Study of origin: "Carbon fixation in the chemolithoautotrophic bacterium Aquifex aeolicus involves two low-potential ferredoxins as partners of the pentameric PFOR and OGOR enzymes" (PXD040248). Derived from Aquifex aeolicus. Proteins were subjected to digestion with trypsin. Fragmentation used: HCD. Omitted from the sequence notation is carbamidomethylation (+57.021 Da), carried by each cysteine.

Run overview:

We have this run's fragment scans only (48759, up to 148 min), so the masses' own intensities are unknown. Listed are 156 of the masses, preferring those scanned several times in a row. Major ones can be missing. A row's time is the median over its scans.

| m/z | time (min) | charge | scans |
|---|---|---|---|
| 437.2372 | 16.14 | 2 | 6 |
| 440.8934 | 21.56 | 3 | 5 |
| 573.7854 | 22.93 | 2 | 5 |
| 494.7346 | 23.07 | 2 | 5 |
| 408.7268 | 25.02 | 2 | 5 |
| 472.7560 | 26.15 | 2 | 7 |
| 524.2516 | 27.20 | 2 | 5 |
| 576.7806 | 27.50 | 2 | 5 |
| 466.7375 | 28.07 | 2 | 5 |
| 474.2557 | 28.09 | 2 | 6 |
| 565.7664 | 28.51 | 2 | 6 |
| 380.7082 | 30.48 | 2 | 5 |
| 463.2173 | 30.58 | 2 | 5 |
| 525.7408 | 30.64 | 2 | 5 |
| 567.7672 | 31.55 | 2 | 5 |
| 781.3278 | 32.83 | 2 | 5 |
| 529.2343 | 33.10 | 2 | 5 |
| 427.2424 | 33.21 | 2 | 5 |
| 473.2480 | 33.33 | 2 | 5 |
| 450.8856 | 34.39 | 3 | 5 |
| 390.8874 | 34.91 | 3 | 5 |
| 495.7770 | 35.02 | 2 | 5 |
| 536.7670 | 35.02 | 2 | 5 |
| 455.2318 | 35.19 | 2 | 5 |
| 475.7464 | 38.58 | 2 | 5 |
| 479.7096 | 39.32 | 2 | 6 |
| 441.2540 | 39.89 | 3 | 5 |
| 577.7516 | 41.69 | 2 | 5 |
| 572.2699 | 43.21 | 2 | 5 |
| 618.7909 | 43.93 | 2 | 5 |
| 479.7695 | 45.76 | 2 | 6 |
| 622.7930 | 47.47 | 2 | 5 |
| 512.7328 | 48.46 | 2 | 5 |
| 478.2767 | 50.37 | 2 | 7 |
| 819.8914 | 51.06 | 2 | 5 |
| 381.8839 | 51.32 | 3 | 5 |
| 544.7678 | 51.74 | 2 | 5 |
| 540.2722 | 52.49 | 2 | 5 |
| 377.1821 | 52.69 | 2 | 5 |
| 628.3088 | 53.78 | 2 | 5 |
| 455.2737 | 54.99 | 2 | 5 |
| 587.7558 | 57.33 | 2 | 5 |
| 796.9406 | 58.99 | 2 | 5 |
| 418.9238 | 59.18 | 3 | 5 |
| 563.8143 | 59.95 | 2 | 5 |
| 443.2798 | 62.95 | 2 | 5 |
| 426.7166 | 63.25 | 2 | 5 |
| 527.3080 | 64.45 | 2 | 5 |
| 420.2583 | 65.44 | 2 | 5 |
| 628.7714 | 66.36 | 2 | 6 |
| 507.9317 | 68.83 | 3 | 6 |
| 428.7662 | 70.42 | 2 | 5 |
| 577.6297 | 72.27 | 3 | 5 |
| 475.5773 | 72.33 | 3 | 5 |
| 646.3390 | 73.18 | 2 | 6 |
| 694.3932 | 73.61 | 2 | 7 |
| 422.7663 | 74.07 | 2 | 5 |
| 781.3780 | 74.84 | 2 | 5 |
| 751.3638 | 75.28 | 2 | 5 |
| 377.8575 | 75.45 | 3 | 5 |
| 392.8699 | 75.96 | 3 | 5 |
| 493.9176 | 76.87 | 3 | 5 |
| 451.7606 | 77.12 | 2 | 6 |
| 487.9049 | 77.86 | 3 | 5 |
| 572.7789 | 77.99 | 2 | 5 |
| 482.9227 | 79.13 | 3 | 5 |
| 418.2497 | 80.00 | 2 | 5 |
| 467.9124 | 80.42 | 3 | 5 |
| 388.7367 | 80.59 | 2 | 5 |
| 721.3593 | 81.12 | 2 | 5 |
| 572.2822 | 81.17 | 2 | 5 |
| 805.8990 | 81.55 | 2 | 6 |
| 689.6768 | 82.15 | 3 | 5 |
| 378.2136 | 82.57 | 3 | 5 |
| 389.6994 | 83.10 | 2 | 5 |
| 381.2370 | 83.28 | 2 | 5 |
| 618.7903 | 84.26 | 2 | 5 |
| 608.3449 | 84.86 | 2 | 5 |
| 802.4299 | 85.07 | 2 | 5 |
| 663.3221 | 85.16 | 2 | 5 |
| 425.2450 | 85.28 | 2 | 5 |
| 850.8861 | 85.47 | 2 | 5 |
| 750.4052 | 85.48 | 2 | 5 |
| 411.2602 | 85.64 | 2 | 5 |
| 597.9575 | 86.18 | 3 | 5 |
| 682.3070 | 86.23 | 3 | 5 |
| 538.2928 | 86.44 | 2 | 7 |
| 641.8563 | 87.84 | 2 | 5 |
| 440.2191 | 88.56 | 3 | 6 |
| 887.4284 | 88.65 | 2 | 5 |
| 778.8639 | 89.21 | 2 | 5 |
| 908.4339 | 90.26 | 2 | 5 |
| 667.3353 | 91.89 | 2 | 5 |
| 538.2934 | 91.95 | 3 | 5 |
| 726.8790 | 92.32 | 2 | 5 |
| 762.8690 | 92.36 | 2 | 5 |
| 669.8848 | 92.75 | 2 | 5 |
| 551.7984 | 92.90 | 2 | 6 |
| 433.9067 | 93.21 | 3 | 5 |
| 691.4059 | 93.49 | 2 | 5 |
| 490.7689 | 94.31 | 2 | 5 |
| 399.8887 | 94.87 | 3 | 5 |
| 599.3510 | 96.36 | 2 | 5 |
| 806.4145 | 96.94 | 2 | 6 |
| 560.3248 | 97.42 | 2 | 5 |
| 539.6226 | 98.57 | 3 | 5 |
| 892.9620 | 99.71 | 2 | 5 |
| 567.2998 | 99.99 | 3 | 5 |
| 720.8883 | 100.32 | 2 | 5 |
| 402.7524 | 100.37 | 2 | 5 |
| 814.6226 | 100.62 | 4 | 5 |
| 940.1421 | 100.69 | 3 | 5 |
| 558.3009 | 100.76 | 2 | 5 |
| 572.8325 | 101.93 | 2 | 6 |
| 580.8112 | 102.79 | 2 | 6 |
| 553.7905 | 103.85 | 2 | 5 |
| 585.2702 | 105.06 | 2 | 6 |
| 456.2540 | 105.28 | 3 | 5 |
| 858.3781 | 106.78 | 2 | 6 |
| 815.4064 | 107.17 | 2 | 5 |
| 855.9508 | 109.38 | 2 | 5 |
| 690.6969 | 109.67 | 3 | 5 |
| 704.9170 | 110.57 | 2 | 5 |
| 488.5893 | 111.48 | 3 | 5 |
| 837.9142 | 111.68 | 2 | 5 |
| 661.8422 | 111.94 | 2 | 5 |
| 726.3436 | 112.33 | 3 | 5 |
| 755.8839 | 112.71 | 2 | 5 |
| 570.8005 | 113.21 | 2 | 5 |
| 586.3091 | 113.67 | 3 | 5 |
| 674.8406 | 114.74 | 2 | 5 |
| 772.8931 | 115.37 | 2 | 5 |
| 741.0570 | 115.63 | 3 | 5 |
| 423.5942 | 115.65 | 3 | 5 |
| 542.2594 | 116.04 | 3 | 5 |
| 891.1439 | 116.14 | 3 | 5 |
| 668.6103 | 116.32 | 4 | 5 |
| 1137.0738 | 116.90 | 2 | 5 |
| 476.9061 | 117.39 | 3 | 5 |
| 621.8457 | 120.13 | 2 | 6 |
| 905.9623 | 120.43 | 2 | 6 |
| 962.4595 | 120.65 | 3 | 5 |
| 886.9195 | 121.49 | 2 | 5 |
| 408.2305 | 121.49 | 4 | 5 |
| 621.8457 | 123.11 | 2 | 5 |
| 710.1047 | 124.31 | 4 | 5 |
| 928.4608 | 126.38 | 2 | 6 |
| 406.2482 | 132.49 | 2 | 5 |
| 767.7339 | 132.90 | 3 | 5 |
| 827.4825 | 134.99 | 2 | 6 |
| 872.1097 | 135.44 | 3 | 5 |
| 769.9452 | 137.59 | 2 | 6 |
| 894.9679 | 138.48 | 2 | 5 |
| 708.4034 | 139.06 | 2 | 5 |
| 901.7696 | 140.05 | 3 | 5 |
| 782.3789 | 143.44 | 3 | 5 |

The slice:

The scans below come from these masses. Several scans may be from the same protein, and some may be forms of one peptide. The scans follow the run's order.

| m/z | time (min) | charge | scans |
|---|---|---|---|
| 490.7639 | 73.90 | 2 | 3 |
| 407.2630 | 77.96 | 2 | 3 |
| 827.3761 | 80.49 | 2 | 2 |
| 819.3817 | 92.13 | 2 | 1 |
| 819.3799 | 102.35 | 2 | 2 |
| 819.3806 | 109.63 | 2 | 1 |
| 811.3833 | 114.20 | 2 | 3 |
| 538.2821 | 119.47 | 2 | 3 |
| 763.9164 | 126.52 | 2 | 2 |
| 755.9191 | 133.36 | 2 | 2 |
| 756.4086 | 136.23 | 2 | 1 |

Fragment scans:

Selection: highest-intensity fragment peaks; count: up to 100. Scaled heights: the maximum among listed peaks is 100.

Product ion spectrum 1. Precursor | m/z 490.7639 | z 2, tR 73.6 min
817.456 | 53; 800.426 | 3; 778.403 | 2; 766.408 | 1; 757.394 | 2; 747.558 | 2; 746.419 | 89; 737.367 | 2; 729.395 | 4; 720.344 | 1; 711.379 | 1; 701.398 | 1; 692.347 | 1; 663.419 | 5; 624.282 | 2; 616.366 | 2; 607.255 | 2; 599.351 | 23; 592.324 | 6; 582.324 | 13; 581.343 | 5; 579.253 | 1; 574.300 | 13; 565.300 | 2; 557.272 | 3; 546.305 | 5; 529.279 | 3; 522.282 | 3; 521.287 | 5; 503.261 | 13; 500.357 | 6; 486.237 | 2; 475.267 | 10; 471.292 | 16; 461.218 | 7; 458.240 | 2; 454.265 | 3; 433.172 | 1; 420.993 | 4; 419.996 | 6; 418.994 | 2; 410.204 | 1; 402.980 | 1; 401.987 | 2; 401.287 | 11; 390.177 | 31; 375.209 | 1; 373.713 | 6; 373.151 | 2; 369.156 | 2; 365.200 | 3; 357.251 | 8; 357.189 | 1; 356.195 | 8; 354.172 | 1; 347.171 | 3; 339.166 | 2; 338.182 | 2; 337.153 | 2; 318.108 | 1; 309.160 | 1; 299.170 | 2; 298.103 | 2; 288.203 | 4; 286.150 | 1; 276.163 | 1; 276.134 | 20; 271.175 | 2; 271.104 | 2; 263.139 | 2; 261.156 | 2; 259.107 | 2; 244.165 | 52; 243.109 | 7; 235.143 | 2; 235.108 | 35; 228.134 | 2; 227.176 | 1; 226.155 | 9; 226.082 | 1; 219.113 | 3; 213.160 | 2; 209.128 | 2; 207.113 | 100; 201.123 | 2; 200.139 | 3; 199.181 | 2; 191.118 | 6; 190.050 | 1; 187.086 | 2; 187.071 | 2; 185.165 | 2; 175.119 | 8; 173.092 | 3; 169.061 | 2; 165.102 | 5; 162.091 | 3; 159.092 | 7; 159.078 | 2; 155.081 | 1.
Peaks accounted for: 244.165 = y2 +PK; 357.251 = y3 +L; 471.292 = y4 +N; 599.351 = y5 +Q; 746.419 = y6 +F; 373.713 = y6 2+; 817.456 = y7 +A; 235.108 = b2 +YA; 624.282 = b5 +FQN; 737.367 = b6 +L; 226.155 = y2-H2O; 454.265 = y4-NH3; 582.324 = y5-NH3; 729.395 = y6-NH3; 365.200 = y6-NH3 2+; 800.426 = y7-NH3; 607.255 = b5-NH3; 207.113 = a2; 191.118 = int(AF-CO); 200.139 = int(NL-CO); 219.113 = int(AF); 228.134 = int(NL); 243.109 = int(QN); 276.134 = int(FQ); 347.171 = int(AFQ); 356.195 = int(QNL); 390.177 = int(FQN); 503.261 = int(FQNL)
Peptide matches:
- YAFQNLPK [0.99]

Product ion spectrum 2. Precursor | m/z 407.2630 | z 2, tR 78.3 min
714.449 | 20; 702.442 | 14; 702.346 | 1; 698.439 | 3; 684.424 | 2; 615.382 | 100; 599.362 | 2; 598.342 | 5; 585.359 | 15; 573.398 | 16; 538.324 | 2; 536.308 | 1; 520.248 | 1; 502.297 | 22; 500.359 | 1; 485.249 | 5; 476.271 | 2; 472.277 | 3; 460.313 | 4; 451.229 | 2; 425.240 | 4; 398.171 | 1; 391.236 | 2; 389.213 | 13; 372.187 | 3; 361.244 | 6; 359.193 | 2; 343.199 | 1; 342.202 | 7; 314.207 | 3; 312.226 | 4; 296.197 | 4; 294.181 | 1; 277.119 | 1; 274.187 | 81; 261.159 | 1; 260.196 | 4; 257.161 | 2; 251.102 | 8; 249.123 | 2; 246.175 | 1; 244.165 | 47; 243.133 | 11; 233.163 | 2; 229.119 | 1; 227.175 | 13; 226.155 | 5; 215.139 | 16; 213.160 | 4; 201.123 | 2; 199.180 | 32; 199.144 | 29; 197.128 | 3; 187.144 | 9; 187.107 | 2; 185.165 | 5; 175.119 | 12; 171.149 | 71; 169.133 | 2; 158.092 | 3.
Peaks accounted for: 175.119 = y1 +R; 274.187 = y2 +V; 389.213 = y3 +D; 502.297 = y4 +L; 615.382 = y5 +L; 714.449 = y6 +V; 199.144 = b2 +VV; 312.226 = b3 +L; 158.092 = y1-NH3; 257.161 = y2-NH3; 372.187 = y3-NH3; 171.149 = a2; 185.165 = int(VL-CO); 199.180 = int(LL-CO); 201.123 = int(LD-CO); 213.160 = int(VL); 227.175 = int(LL); 229.119 = int(LD); 342.202 = int(LLD)
Peptide matches:
- VVLLDVR [0.99]

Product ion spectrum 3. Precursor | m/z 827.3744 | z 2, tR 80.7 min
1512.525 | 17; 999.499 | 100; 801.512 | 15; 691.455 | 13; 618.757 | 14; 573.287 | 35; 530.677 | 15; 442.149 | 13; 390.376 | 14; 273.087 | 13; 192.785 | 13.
Peaks accounted for: 573.287 = y5; 999.499 = y9; 442.149 = b3 +M[Oxidation]FM[Oxidation]
Peptide matches:
- M[Oxidation]FM[Oxidation]NVPEVTPEEAK [0.60]
- something else [0.40]

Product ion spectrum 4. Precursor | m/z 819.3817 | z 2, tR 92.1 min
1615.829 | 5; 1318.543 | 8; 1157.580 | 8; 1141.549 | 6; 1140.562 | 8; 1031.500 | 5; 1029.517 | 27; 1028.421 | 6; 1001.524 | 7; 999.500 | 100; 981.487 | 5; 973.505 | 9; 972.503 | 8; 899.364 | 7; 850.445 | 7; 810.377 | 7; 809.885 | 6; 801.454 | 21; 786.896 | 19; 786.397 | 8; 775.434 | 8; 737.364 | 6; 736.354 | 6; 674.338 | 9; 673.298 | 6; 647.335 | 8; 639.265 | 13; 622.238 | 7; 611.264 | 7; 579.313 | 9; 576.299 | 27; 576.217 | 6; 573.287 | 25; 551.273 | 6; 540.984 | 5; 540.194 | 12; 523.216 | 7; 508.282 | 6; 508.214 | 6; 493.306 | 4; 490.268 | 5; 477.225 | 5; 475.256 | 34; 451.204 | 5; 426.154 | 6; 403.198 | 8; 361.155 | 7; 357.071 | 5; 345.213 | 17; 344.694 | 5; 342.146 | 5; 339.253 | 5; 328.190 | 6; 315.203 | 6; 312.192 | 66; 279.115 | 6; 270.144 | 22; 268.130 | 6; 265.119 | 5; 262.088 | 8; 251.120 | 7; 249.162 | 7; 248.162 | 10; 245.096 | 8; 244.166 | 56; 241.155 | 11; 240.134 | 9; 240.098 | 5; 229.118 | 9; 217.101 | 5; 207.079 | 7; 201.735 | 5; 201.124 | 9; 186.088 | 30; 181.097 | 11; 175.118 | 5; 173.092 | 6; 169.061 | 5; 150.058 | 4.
Peaks accounted for: 573.287 = y5; 674.338 = y6 +T; 999.500 = y9 +PEV; 279.115 = b2 +MF; 426.154 = b3 +M[Oxidation]; 540.194 = b4 +N; 639.265 = b5 +V; 201.124 = y2-NH3; 981.487 = y9-H2O; 622.238 = b5-NH3; 251.120 = a2; 810.377 = p-H2O 2+; 361.155 = int(M[Oxidation]NV)
Peptide matches:
- MFM[Oxidation]NVPEVTPEEAK [0.85]
- something else [0.15]

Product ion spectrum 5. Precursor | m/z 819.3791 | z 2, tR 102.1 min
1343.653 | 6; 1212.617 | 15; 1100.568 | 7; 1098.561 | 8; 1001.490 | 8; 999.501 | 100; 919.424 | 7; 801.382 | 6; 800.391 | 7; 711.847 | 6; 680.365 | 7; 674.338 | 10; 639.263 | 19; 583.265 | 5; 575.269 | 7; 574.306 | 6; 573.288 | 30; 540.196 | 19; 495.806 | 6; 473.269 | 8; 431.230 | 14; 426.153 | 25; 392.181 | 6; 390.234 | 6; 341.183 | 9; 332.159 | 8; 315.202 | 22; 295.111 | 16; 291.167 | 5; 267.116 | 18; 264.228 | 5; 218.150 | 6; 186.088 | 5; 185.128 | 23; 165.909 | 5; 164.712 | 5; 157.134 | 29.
Same precursor as scan 4, but 10 min later. A modification may sit on another residue here, which would move the fragments between the two sites. Recurring here: scan 4's b3, b4, b5, y5, y6 and y9.
Peaks accounted for: 218.150 = y2 +AK; 573.288 = y5 +PEE; 674.338 = y6 +T; 999.501 = y9 +PEV; 1098.561 = y10 +V; 1212.617 = y11 +N; 1343.653 = y12 +M; 295.111 = b2 +M[Oxidation]F; 426.153 = b3 +M; 540.196 = b4 +N; 639.263 = b5 +V; 575.269 = b5-CH4SO; 267.116 = a2
Peptide matches:
- M[Oxidation]FMNVPEVTPEEAK [0.99]

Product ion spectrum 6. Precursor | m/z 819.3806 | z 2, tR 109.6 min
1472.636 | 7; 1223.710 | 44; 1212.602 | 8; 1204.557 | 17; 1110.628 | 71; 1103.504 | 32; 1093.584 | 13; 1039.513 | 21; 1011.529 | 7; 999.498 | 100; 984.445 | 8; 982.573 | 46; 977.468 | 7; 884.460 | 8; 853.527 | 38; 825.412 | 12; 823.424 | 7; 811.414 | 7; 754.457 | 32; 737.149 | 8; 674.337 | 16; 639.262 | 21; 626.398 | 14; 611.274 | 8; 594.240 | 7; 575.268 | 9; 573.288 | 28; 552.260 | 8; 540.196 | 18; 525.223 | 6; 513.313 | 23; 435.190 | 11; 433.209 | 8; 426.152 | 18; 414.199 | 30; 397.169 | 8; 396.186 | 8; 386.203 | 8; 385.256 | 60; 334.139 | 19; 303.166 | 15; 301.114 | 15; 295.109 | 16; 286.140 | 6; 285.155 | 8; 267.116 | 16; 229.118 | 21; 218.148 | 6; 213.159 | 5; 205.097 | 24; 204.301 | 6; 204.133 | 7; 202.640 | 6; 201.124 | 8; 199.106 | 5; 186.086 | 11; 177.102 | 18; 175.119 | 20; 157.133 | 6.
Same precursor as scan 4, but 17 min later. A modification may sit on another residue here, which would move the fragments between the two sites. The peaks in common include that scan's b3, b4, b5, y5, y6 and y9.
Peaks accounted for: 218.148 = y2 +AK; 573.288 = y5 +PEE; 674.337 = y6 +T; 999.498 = y9 +PEV; 1212.602 = y11 +NV; 295.109 = b2 +M[Oxidation]F; 426.152 = b3 +M; 540.196 = b4 +N; 639.262 = b5 +V; 201.124 = y2-NH3; 575.268 = b5-CH4SO; 267.116 = a2
Peptide matches:
- M[Oxidation]FMNVPEVTPEEAK [0.95]
- MFM[Oxidation]NVPEVTPEEAK [0.05]
Likely co-fragmented peptide: LDGQLQEVQLQPIR (2+), giving 175.119 = y1; 229.118 = b2; 286.140 = b3; 385.256 = y3; 414.199 = b4; 513.313 = y4; 626.398 = y5; 754.457 = y6; 853.527 = y7; 982.573 = y8; 1110.628 = y9; 1223.710 = y10

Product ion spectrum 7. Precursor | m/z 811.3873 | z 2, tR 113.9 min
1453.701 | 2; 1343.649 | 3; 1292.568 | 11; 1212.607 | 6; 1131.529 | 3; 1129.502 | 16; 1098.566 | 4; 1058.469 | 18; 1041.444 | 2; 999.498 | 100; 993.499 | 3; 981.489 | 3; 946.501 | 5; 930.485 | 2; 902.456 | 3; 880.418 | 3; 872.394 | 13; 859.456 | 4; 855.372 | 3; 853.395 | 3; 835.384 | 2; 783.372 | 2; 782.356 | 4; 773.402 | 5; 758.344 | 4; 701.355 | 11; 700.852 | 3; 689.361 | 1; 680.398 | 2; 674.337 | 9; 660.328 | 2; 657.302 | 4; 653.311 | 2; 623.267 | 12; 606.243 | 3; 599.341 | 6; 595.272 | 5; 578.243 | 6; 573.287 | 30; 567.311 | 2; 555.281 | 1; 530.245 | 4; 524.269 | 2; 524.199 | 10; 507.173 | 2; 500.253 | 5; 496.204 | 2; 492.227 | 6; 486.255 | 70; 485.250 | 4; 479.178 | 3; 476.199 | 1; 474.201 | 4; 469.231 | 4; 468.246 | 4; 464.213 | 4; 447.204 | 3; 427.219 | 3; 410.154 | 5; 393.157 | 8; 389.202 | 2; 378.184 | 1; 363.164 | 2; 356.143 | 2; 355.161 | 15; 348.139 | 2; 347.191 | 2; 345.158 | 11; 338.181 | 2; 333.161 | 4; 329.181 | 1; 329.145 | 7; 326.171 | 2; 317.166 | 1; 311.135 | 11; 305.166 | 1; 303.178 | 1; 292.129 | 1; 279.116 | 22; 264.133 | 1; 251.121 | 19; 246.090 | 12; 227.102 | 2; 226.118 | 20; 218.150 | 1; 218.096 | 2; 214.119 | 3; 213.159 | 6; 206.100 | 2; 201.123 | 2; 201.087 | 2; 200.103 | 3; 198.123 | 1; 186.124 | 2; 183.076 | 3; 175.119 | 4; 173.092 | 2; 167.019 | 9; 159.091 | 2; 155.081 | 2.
Compared with scan 5, this peptide measures about 15.98 Da lighter. The peaks in common include that scan's y2, y5, y6, y9, y10, y11 and y12. Moved by the same mass: that scan's b4 to 524.199, b5 to 623.267.
Peaks accounted for: 218.150 = y2 +AK; 347.191 = y3 +E; 573.287 = y5 +PE; 674.337 = y6 +T; 773.402 = y7 +V; 999.498 = y9 +PE; 500.253 = y9 2+; 1098.566 = y10 +V; 1212.607 = y11 +N; 1343.649 = y12 +M; 279.116 = b2 +MF; 410.154 = b3 +M; 524.199 = b4 +N; 623.267 = b5 +V; 201.123 = y2-NH3; 329.181 = y3-H2O; 555.281 = y5-H2O; 657.302 = y6-NH3; 981.489 = y9-H2O; 507.173 = b4-NH3; 606.243 = b5-NH3; 1129.502 = b10-NH3; 251.121 = a2; 496.204 = a4; 595.272 = a5; 186.124 = int(NV-CO); 214.119 = int(NV); 218.096 = int(MN-CO); 227.102 = int(PE); 246.090 = int(MN); 326.171 = int(VPE); 345.158 = int(MNV); 356.143 = int(PEE); 393.157 = int(FMN); 427.219 = int(PEVT); 492.227 = int(FMNV); 524.269 = int(PEVTP); 653.311 = int(PEVTPE)
Peptide matches:
- MFMNVPEVTPEEAK [0.99]
Likely co-fragmented peptide: EAQYAWNTGDFYR (2+), giving 175.119 = y1; 201.087 = b2; 329.145 = b3; 338.181 = y2; 485.250 = y3; 758.344 = y6; 872.394 = y7; 1058.469 = y8; 1292.568 = y10

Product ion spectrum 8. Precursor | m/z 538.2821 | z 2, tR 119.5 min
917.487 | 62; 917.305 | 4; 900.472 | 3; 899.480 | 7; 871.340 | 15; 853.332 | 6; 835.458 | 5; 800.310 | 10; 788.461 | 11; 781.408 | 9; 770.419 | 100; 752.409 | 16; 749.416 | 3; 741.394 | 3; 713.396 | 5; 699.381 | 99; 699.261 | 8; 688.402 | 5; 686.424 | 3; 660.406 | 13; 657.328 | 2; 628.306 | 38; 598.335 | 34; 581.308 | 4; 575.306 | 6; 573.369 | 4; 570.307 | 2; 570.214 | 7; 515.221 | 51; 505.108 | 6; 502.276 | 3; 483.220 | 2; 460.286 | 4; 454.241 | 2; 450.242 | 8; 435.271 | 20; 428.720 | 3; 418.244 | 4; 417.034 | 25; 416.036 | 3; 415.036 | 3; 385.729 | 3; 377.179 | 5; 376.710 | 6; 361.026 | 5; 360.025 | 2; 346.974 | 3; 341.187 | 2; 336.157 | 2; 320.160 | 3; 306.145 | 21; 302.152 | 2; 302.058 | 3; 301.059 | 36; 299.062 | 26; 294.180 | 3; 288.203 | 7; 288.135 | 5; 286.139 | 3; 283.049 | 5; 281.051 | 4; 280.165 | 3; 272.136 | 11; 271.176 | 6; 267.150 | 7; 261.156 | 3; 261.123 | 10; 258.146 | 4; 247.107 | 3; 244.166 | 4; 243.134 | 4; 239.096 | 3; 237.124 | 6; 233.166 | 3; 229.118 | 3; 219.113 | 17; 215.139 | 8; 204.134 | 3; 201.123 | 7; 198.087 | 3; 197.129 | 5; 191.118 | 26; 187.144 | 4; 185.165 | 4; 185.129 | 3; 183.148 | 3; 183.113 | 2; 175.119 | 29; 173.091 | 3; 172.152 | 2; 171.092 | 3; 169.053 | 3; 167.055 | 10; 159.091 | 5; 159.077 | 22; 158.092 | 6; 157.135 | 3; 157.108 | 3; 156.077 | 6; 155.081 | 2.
Peaks accounted for: 175.119 = y1 +R; 288.203 = y2 +L; 435.271 = y3 +F; 598.335 = y4 +Y; 699.381 = y5 +T; 770.419 = y6 +A; 917.487 = y7 +F; 159.077 = b2 +SA; 306.145 = b3 +F; 377.179 = b4 +A; 157.108 = y1-H2O; 158.092 = y1-NH3; 271.176 = y2-NH3; 418.244 = y3-NH3; 581.308 = y4-NH3; 341.187 = y5-H2O 2+; 752.409 = y6-H2O; 376.710 = y6-H2O 2+; 899.480 = y7-H2O; 450.242 = y7-H2O 2+; 288.135 = b3-H2O; 155.081 = int(AT-H2O); 173.091 = int(AT); 191.118 = int(AF-CO); 219.113 = int(AF); 302.152 = int(FAT-H2O); 320.160 = int(FAT); 336.157 = int(ATY); 483.220 = int(FATY)
Peptide matches:
- SAFATYFLR [0.99]

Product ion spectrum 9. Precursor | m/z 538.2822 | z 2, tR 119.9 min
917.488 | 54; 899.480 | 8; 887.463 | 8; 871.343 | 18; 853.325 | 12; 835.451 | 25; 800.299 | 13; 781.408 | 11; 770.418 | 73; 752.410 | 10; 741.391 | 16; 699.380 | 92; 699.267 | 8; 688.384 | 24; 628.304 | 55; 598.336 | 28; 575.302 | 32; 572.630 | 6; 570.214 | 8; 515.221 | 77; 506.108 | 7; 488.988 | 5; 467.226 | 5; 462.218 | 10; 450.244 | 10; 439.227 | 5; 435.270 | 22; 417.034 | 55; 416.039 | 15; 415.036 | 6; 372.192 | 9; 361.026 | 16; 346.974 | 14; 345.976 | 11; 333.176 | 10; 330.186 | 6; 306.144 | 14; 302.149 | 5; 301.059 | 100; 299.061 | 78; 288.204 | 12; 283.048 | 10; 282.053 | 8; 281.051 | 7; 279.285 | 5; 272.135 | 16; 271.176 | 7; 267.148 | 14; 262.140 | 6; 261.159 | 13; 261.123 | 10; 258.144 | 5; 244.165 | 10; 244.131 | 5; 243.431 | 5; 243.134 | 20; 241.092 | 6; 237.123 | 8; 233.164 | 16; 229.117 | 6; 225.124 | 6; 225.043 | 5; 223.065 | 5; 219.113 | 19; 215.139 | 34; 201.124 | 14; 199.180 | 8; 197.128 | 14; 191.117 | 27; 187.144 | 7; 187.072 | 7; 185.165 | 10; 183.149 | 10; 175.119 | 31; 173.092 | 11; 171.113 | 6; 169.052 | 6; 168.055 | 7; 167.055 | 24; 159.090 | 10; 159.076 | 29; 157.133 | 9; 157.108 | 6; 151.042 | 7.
The same precursor as scan 8 and at about the same time. Shared peaks include scan 8's b3, y1, y2, y3, y4, y5, y6 and y7.
Peaks accounted for: 175.119 = y1 +R; 288.204 = y2 +L; 435.270 = y3 +F; 598.336 = y4 +Y; 699.380 = y5 +T; 770.418 = y6 +A; 917.488 = y7 +F; 159.076 = b2 +SA; 306.144 = b3 +F; 157.108 = y1-H2O; 271.176 = y2-NH3; 752.410 = y6-H2O; 899.480 = y7-H2O; 450.244 = y7-H2O 2+
Peptide matches:
- SAFATYFLR [0.99]

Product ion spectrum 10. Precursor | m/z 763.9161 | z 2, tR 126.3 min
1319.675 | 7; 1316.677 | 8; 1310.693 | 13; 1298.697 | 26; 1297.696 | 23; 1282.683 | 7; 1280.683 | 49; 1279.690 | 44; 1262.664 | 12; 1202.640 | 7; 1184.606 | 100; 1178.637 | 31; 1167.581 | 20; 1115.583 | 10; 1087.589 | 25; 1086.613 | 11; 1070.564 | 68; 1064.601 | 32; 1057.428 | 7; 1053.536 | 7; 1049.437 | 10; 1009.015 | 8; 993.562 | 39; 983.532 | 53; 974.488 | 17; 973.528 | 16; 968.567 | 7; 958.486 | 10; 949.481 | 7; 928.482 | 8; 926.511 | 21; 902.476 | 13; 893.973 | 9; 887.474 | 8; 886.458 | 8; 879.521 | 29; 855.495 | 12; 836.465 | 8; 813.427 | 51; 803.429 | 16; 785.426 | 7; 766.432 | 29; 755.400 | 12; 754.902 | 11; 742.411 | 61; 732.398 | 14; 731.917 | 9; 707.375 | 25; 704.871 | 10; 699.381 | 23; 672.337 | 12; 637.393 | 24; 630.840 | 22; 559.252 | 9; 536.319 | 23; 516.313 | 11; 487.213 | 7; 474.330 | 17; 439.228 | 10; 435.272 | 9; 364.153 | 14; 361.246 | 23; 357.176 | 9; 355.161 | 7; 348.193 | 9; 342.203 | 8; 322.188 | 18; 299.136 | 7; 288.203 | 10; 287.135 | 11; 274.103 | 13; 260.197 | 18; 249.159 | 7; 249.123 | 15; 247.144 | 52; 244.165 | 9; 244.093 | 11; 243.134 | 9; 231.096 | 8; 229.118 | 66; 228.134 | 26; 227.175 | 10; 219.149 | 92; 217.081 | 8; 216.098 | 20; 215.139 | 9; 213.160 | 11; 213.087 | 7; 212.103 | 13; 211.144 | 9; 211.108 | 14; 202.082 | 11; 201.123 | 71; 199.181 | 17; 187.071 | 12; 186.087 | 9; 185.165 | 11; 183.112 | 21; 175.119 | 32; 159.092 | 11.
Peaks accounted for: 175.119 = y1 +R; 288.203 = y2 +L; 742.411 = y6; 855.495 = y7 +I; 968.567 = y8 +L; 1202.640 = y10 +SM[Oxidation]; 1316.677 = y11 +N; 707.375 = y12 2+ +P; 211.144 = b2 +IP; 559.252 = b5 +NSM[Oxidation]; 672.337 = b6 +L; 785.426 = b7 +I; 1298.697 = y11-H2O; 731.917 = p-CH4SO 2+; 754.902 = p-H2O 2+; 755.400 = p-NH3 2+
Peptide matches:
- IPNSM[Oxidation]LIPLDELR [0.90]

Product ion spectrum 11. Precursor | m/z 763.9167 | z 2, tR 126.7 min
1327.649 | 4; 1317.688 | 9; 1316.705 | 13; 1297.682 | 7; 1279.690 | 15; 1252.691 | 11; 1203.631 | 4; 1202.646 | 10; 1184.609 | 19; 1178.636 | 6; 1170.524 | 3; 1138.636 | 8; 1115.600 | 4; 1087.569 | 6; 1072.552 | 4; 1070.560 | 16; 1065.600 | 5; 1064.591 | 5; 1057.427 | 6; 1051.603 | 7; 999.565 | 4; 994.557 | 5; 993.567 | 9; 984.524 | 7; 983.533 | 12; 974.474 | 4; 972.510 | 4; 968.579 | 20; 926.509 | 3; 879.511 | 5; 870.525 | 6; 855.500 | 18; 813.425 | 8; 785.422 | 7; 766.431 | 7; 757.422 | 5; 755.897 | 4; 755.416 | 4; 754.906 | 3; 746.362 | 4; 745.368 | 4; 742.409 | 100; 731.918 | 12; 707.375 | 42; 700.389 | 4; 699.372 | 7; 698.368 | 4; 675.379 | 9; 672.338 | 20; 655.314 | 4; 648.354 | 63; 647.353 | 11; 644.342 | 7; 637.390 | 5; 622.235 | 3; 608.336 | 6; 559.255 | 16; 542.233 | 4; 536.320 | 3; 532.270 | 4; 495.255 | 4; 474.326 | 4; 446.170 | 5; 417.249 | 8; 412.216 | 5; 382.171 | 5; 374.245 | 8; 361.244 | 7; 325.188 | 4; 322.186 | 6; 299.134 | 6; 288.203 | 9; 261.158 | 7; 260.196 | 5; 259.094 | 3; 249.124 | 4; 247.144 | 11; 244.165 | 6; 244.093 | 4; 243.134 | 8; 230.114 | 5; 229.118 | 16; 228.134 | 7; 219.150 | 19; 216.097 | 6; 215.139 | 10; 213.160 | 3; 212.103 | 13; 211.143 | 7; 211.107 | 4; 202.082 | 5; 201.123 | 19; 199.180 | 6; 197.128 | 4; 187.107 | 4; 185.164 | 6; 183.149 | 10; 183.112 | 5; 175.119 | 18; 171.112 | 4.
Same precursor as scan 10 and at about the same time. Shared peaks include that scan's b7, y1, y2, y6, y7, y8, y10 and y12 2+.
Peaks accounted for: 175.119 = y1 +R; 288.203 = y2 +L; 417.249 = y3 +E; 532.270 = y4 +D; 742.409 = y6 +PL; 855.500 = y7 +I; 968.579 = y8 +L; 1202.646 = y10 +SM[Oxidation]; 707.375 = y12 2+ +PN; 211.143 = b2 +IP; 325.188 = b3 +N; 412.216 = b4 +S; 559.255 = b5 +M[Oxidation]; 672.338 = b6 +L; 785.422 = b7 +I; 1252.691 = y11-CH4SO; 675.379 = y12-CH4SO 2+; 698.368 = y12-H2O 2+; 495.255 = b5-CH4SO; 542.233 = b5-NH3; 655.314 = b6-NH3; 183.149 = a2; 644.342 = a6; 731.918 = p-CH4SO 2+; 754.906 = p-H2O 2+; 299.134 = int(PNS); 446.170 = int(PNSM[Oxidation])
Peptide matches:
- IPNSM[Oxidation]LIPLDELR [0.99]

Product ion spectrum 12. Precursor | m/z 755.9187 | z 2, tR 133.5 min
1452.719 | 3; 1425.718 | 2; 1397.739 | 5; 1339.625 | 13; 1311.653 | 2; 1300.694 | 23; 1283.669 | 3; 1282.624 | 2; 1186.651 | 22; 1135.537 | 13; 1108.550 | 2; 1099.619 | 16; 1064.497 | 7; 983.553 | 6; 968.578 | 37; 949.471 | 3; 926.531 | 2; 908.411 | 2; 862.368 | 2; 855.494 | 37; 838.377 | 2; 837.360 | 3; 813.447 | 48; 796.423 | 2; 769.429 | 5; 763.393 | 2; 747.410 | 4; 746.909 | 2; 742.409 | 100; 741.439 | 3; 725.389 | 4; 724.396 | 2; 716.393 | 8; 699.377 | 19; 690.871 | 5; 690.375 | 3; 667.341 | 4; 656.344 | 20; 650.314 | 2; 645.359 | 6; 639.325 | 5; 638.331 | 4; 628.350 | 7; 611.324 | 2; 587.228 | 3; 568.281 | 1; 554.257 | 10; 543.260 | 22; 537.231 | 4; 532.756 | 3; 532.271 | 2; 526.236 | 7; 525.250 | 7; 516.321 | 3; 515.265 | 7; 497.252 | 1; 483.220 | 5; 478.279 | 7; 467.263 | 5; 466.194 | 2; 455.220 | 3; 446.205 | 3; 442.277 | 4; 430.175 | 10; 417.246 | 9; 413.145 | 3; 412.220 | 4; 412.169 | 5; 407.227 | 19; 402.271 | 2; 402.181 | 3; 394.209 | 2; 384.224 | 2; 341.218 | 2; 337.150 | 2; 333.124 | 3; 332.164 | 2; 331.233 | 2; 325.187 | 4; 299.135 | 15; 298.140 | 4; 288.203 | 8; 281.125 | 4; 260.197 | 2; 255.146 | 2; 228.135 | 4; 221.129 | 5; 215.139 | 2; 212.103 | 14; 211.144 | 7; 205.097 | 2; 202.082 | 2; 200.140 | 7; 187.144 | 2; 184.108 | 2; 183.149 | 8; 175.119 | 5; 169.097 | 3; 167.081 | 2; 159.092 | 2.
Compared with scan 10, this peptide measures about 15.99 Da lighter. Recurring here: scan 10's b2, y1, y2, y6, y7 and y8. Shifted by that mass: scan 10's b5 to 543.260, b6 to 656.344, b7 to 769.429, y10 to 1186.651, y11 to 1300.694.
Peaks accounted for: 175.119 = y1 +R; 288.203 = y2 +L; 417.246 = y3 +E; 532.271 = y4 +D; 645.359 = y5 +L; 742.409 = y6 +P; 855.494 = y7 +I; 968.578 = y8 +L; 1099.619 = y9 +M; 1186.651 = y10 +S; 1300.694 = y11 +N; 1397.739 = y12 +P; 699.377 = y12 2+; 211.144 = b2 +IP; 325.187 = b3 +N; 412.220 = b4 +S; 543.260 = b5 +M; 656.344 = b6 +L; 769.429 = b7 +I; 724.396 = y6-H2O; 725.389 = y6-NH3; 1283.669 = y11-NH3; 690.375 = y12-H2O 2+; 394.209 = b4-H2O; 525.250 = b5-H2O; 526.236 = b5-NH3; 638.331 = b6-H2O; 183.149 = a2; 384.224 = a4; 515.265 = a5; 628.350 = a6; 746.909 = p-H2O 2+; 747.410 = p-NH3 2+; 184.108 = int(PN-CO); 202.082 = int(NS); 212.103 = int(PN); 281.125 = int(PNS-H2O); 299.135 = int(PNS); 332.164 = int(SML); 333.124 = int(NSM); 430.175 = int(PNSM); 446.205 = int(NSML); 690.871 = y12-H2O 2+ isotope
Peptide matches:
- IPNSMLIPLDELR [0.99]
Likely co-fragmented peptide: NILHPMGWDAFGLPAENAAIK (3+), giving 228.135 = b2; 260.197 = y2; 331.233 = y3; 341.218 = b3; 402.271 = y4; 478.279 = b4; 716.393 = y7; 763.393 = b7; 813.447 = y8; 926.531 = y9; 949.471 = b8; 983.553 = y10; 1064.497 = b9; 1135.537 = b10; 1339.625 = b12; 1452.719 = b13

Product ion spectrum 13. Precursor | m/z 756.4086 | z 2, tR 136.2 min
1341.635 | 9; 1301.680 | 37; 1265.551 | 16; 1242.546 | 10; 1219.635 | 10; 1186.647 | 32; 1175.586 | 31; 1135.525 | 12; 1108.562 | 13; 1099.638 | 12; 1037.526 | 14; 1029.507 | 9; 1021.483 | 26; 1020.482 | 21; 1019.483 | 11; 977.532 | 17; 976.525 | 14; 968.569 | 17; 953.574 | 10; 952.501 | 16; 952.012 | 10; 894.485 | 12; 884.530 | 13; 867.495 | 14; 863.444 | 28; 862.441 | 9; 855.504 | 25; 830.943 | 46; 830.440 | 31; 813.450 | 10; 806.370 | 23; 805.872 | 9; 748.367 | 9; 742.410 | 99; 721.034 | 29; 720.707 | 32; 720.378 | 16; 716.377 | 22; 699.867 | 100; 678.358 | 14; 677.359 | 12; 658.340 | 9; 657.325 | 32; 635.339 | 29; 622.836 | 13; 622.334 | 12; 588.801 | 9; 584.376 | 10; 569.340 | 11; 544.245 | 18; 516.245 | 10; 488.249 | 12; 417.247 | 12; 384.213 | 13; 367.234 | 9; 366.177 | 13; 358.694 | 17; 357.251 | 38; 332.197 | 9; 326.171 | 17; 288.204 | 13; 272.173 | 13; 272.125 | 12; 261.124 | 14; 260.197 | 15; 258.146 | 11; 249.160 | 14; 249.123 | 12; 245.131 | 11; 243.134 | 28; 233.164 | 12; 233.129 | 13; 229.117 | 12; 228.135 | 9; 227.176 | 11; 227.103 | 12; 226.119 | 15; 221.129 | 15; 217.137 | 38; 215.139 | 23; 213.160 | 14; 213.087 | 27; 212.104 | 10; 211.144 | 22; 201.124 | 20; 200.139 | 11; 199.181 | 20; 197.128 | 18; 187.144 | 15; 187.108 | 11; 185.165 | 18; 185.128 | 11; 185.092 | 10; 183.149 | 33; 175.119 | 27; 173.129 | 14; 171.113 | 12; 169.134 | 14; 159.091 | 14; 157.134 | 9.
Relative to scan 12, the neutral mass is about 0.98 Da heavier. Recurring here: scan 12's b2, y1, y2, y3, y6, y7, y8 and y10. Moved by the same mass, divided by the ion's charge: that scan's b3 to 326.171, b5 to 544.245, b6 to 657.325, y11 to 1301.680, y12 2+ to 699.867.
Peaks accounted for: 175.119 = y1 +R; 288.204 = y2 +L; 417.247 = y3 +E; 742.410 = y6 +PLD; 855.504 = y7 +I; 968.569 = y8 +L; 1186.647 = y10 +SM; 1301.680 = y11 +N[Deamidated]; 699.867 = y12 2+ +P; 211.144 = b2 +IP; 326.171 = b3 +N[Deamidated]; 544.245 = b5 +SM; 657.325 = b6 +L; 183.149 = a2; 516.245 = a5
Peptide matches:
- IPN[Deamidated]SMLIPLDELR [0.99]

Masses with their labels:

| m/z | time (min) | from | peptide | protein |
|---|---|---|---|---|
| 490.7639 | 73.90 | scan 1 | YAFQNLPK | Rhodanese domain-containing protein (O66774) |
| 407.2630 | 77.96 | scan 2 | VVLLDVR | Rhodanese domain-containing protein (O66774) |
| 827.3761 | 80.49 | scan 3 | M[Oxidation]FM[Oxidation]NVPEVTPEEAK (uncertain) | Rhodanese domain-containing protein (O66774), if the peptide is right |
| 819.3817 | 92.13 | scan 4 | MFM[Oxidation]NVPEVTPEEAK | Rhodanese domain-containing protein (O66774) |
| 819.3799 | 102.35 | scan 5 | M[Oxidation]FMNVPEVTPEEAK | Rhodanese domain-containing protein (O66774) |
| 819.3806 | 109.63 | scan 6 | M[Oxidation]FMNVPEVTPEEAK (site uncertain) | Rhodanese domain-containing protein (O66774) |
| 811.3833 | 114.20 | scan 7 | MFMNVPEVTPEEAK | Rhodanese domain-containing protein (O66774) |
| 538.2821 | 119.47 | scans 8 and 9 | SAFATYFLR | Rhodanese domain-containing protein (O66774) |
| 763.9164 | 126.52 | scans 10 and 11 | IPNSM[Oxidation]LIPLDELR | Rhodanese domain-containing protein (O66774) |
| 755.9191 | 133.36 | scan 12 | IPNSMLIPLDELR | Rhodanese domain-containing protein (O66774) |
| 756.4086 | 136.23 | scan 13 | IPN[Deamidated]SMLIPLDELR | Rhodanese domain-containing protein (O66774) |

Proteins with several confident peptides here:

- Scans 1, 2, 4, 5, 6, 7, 8, 9, 10, 11, 12 and 13: 5 peptides of Rhodanese domain-containing protein (aq_477, O66774). These scans cover residues 1-14, 24-30, 40-60 and 74-82 of its 110 residues. Scan 3 may belong here too.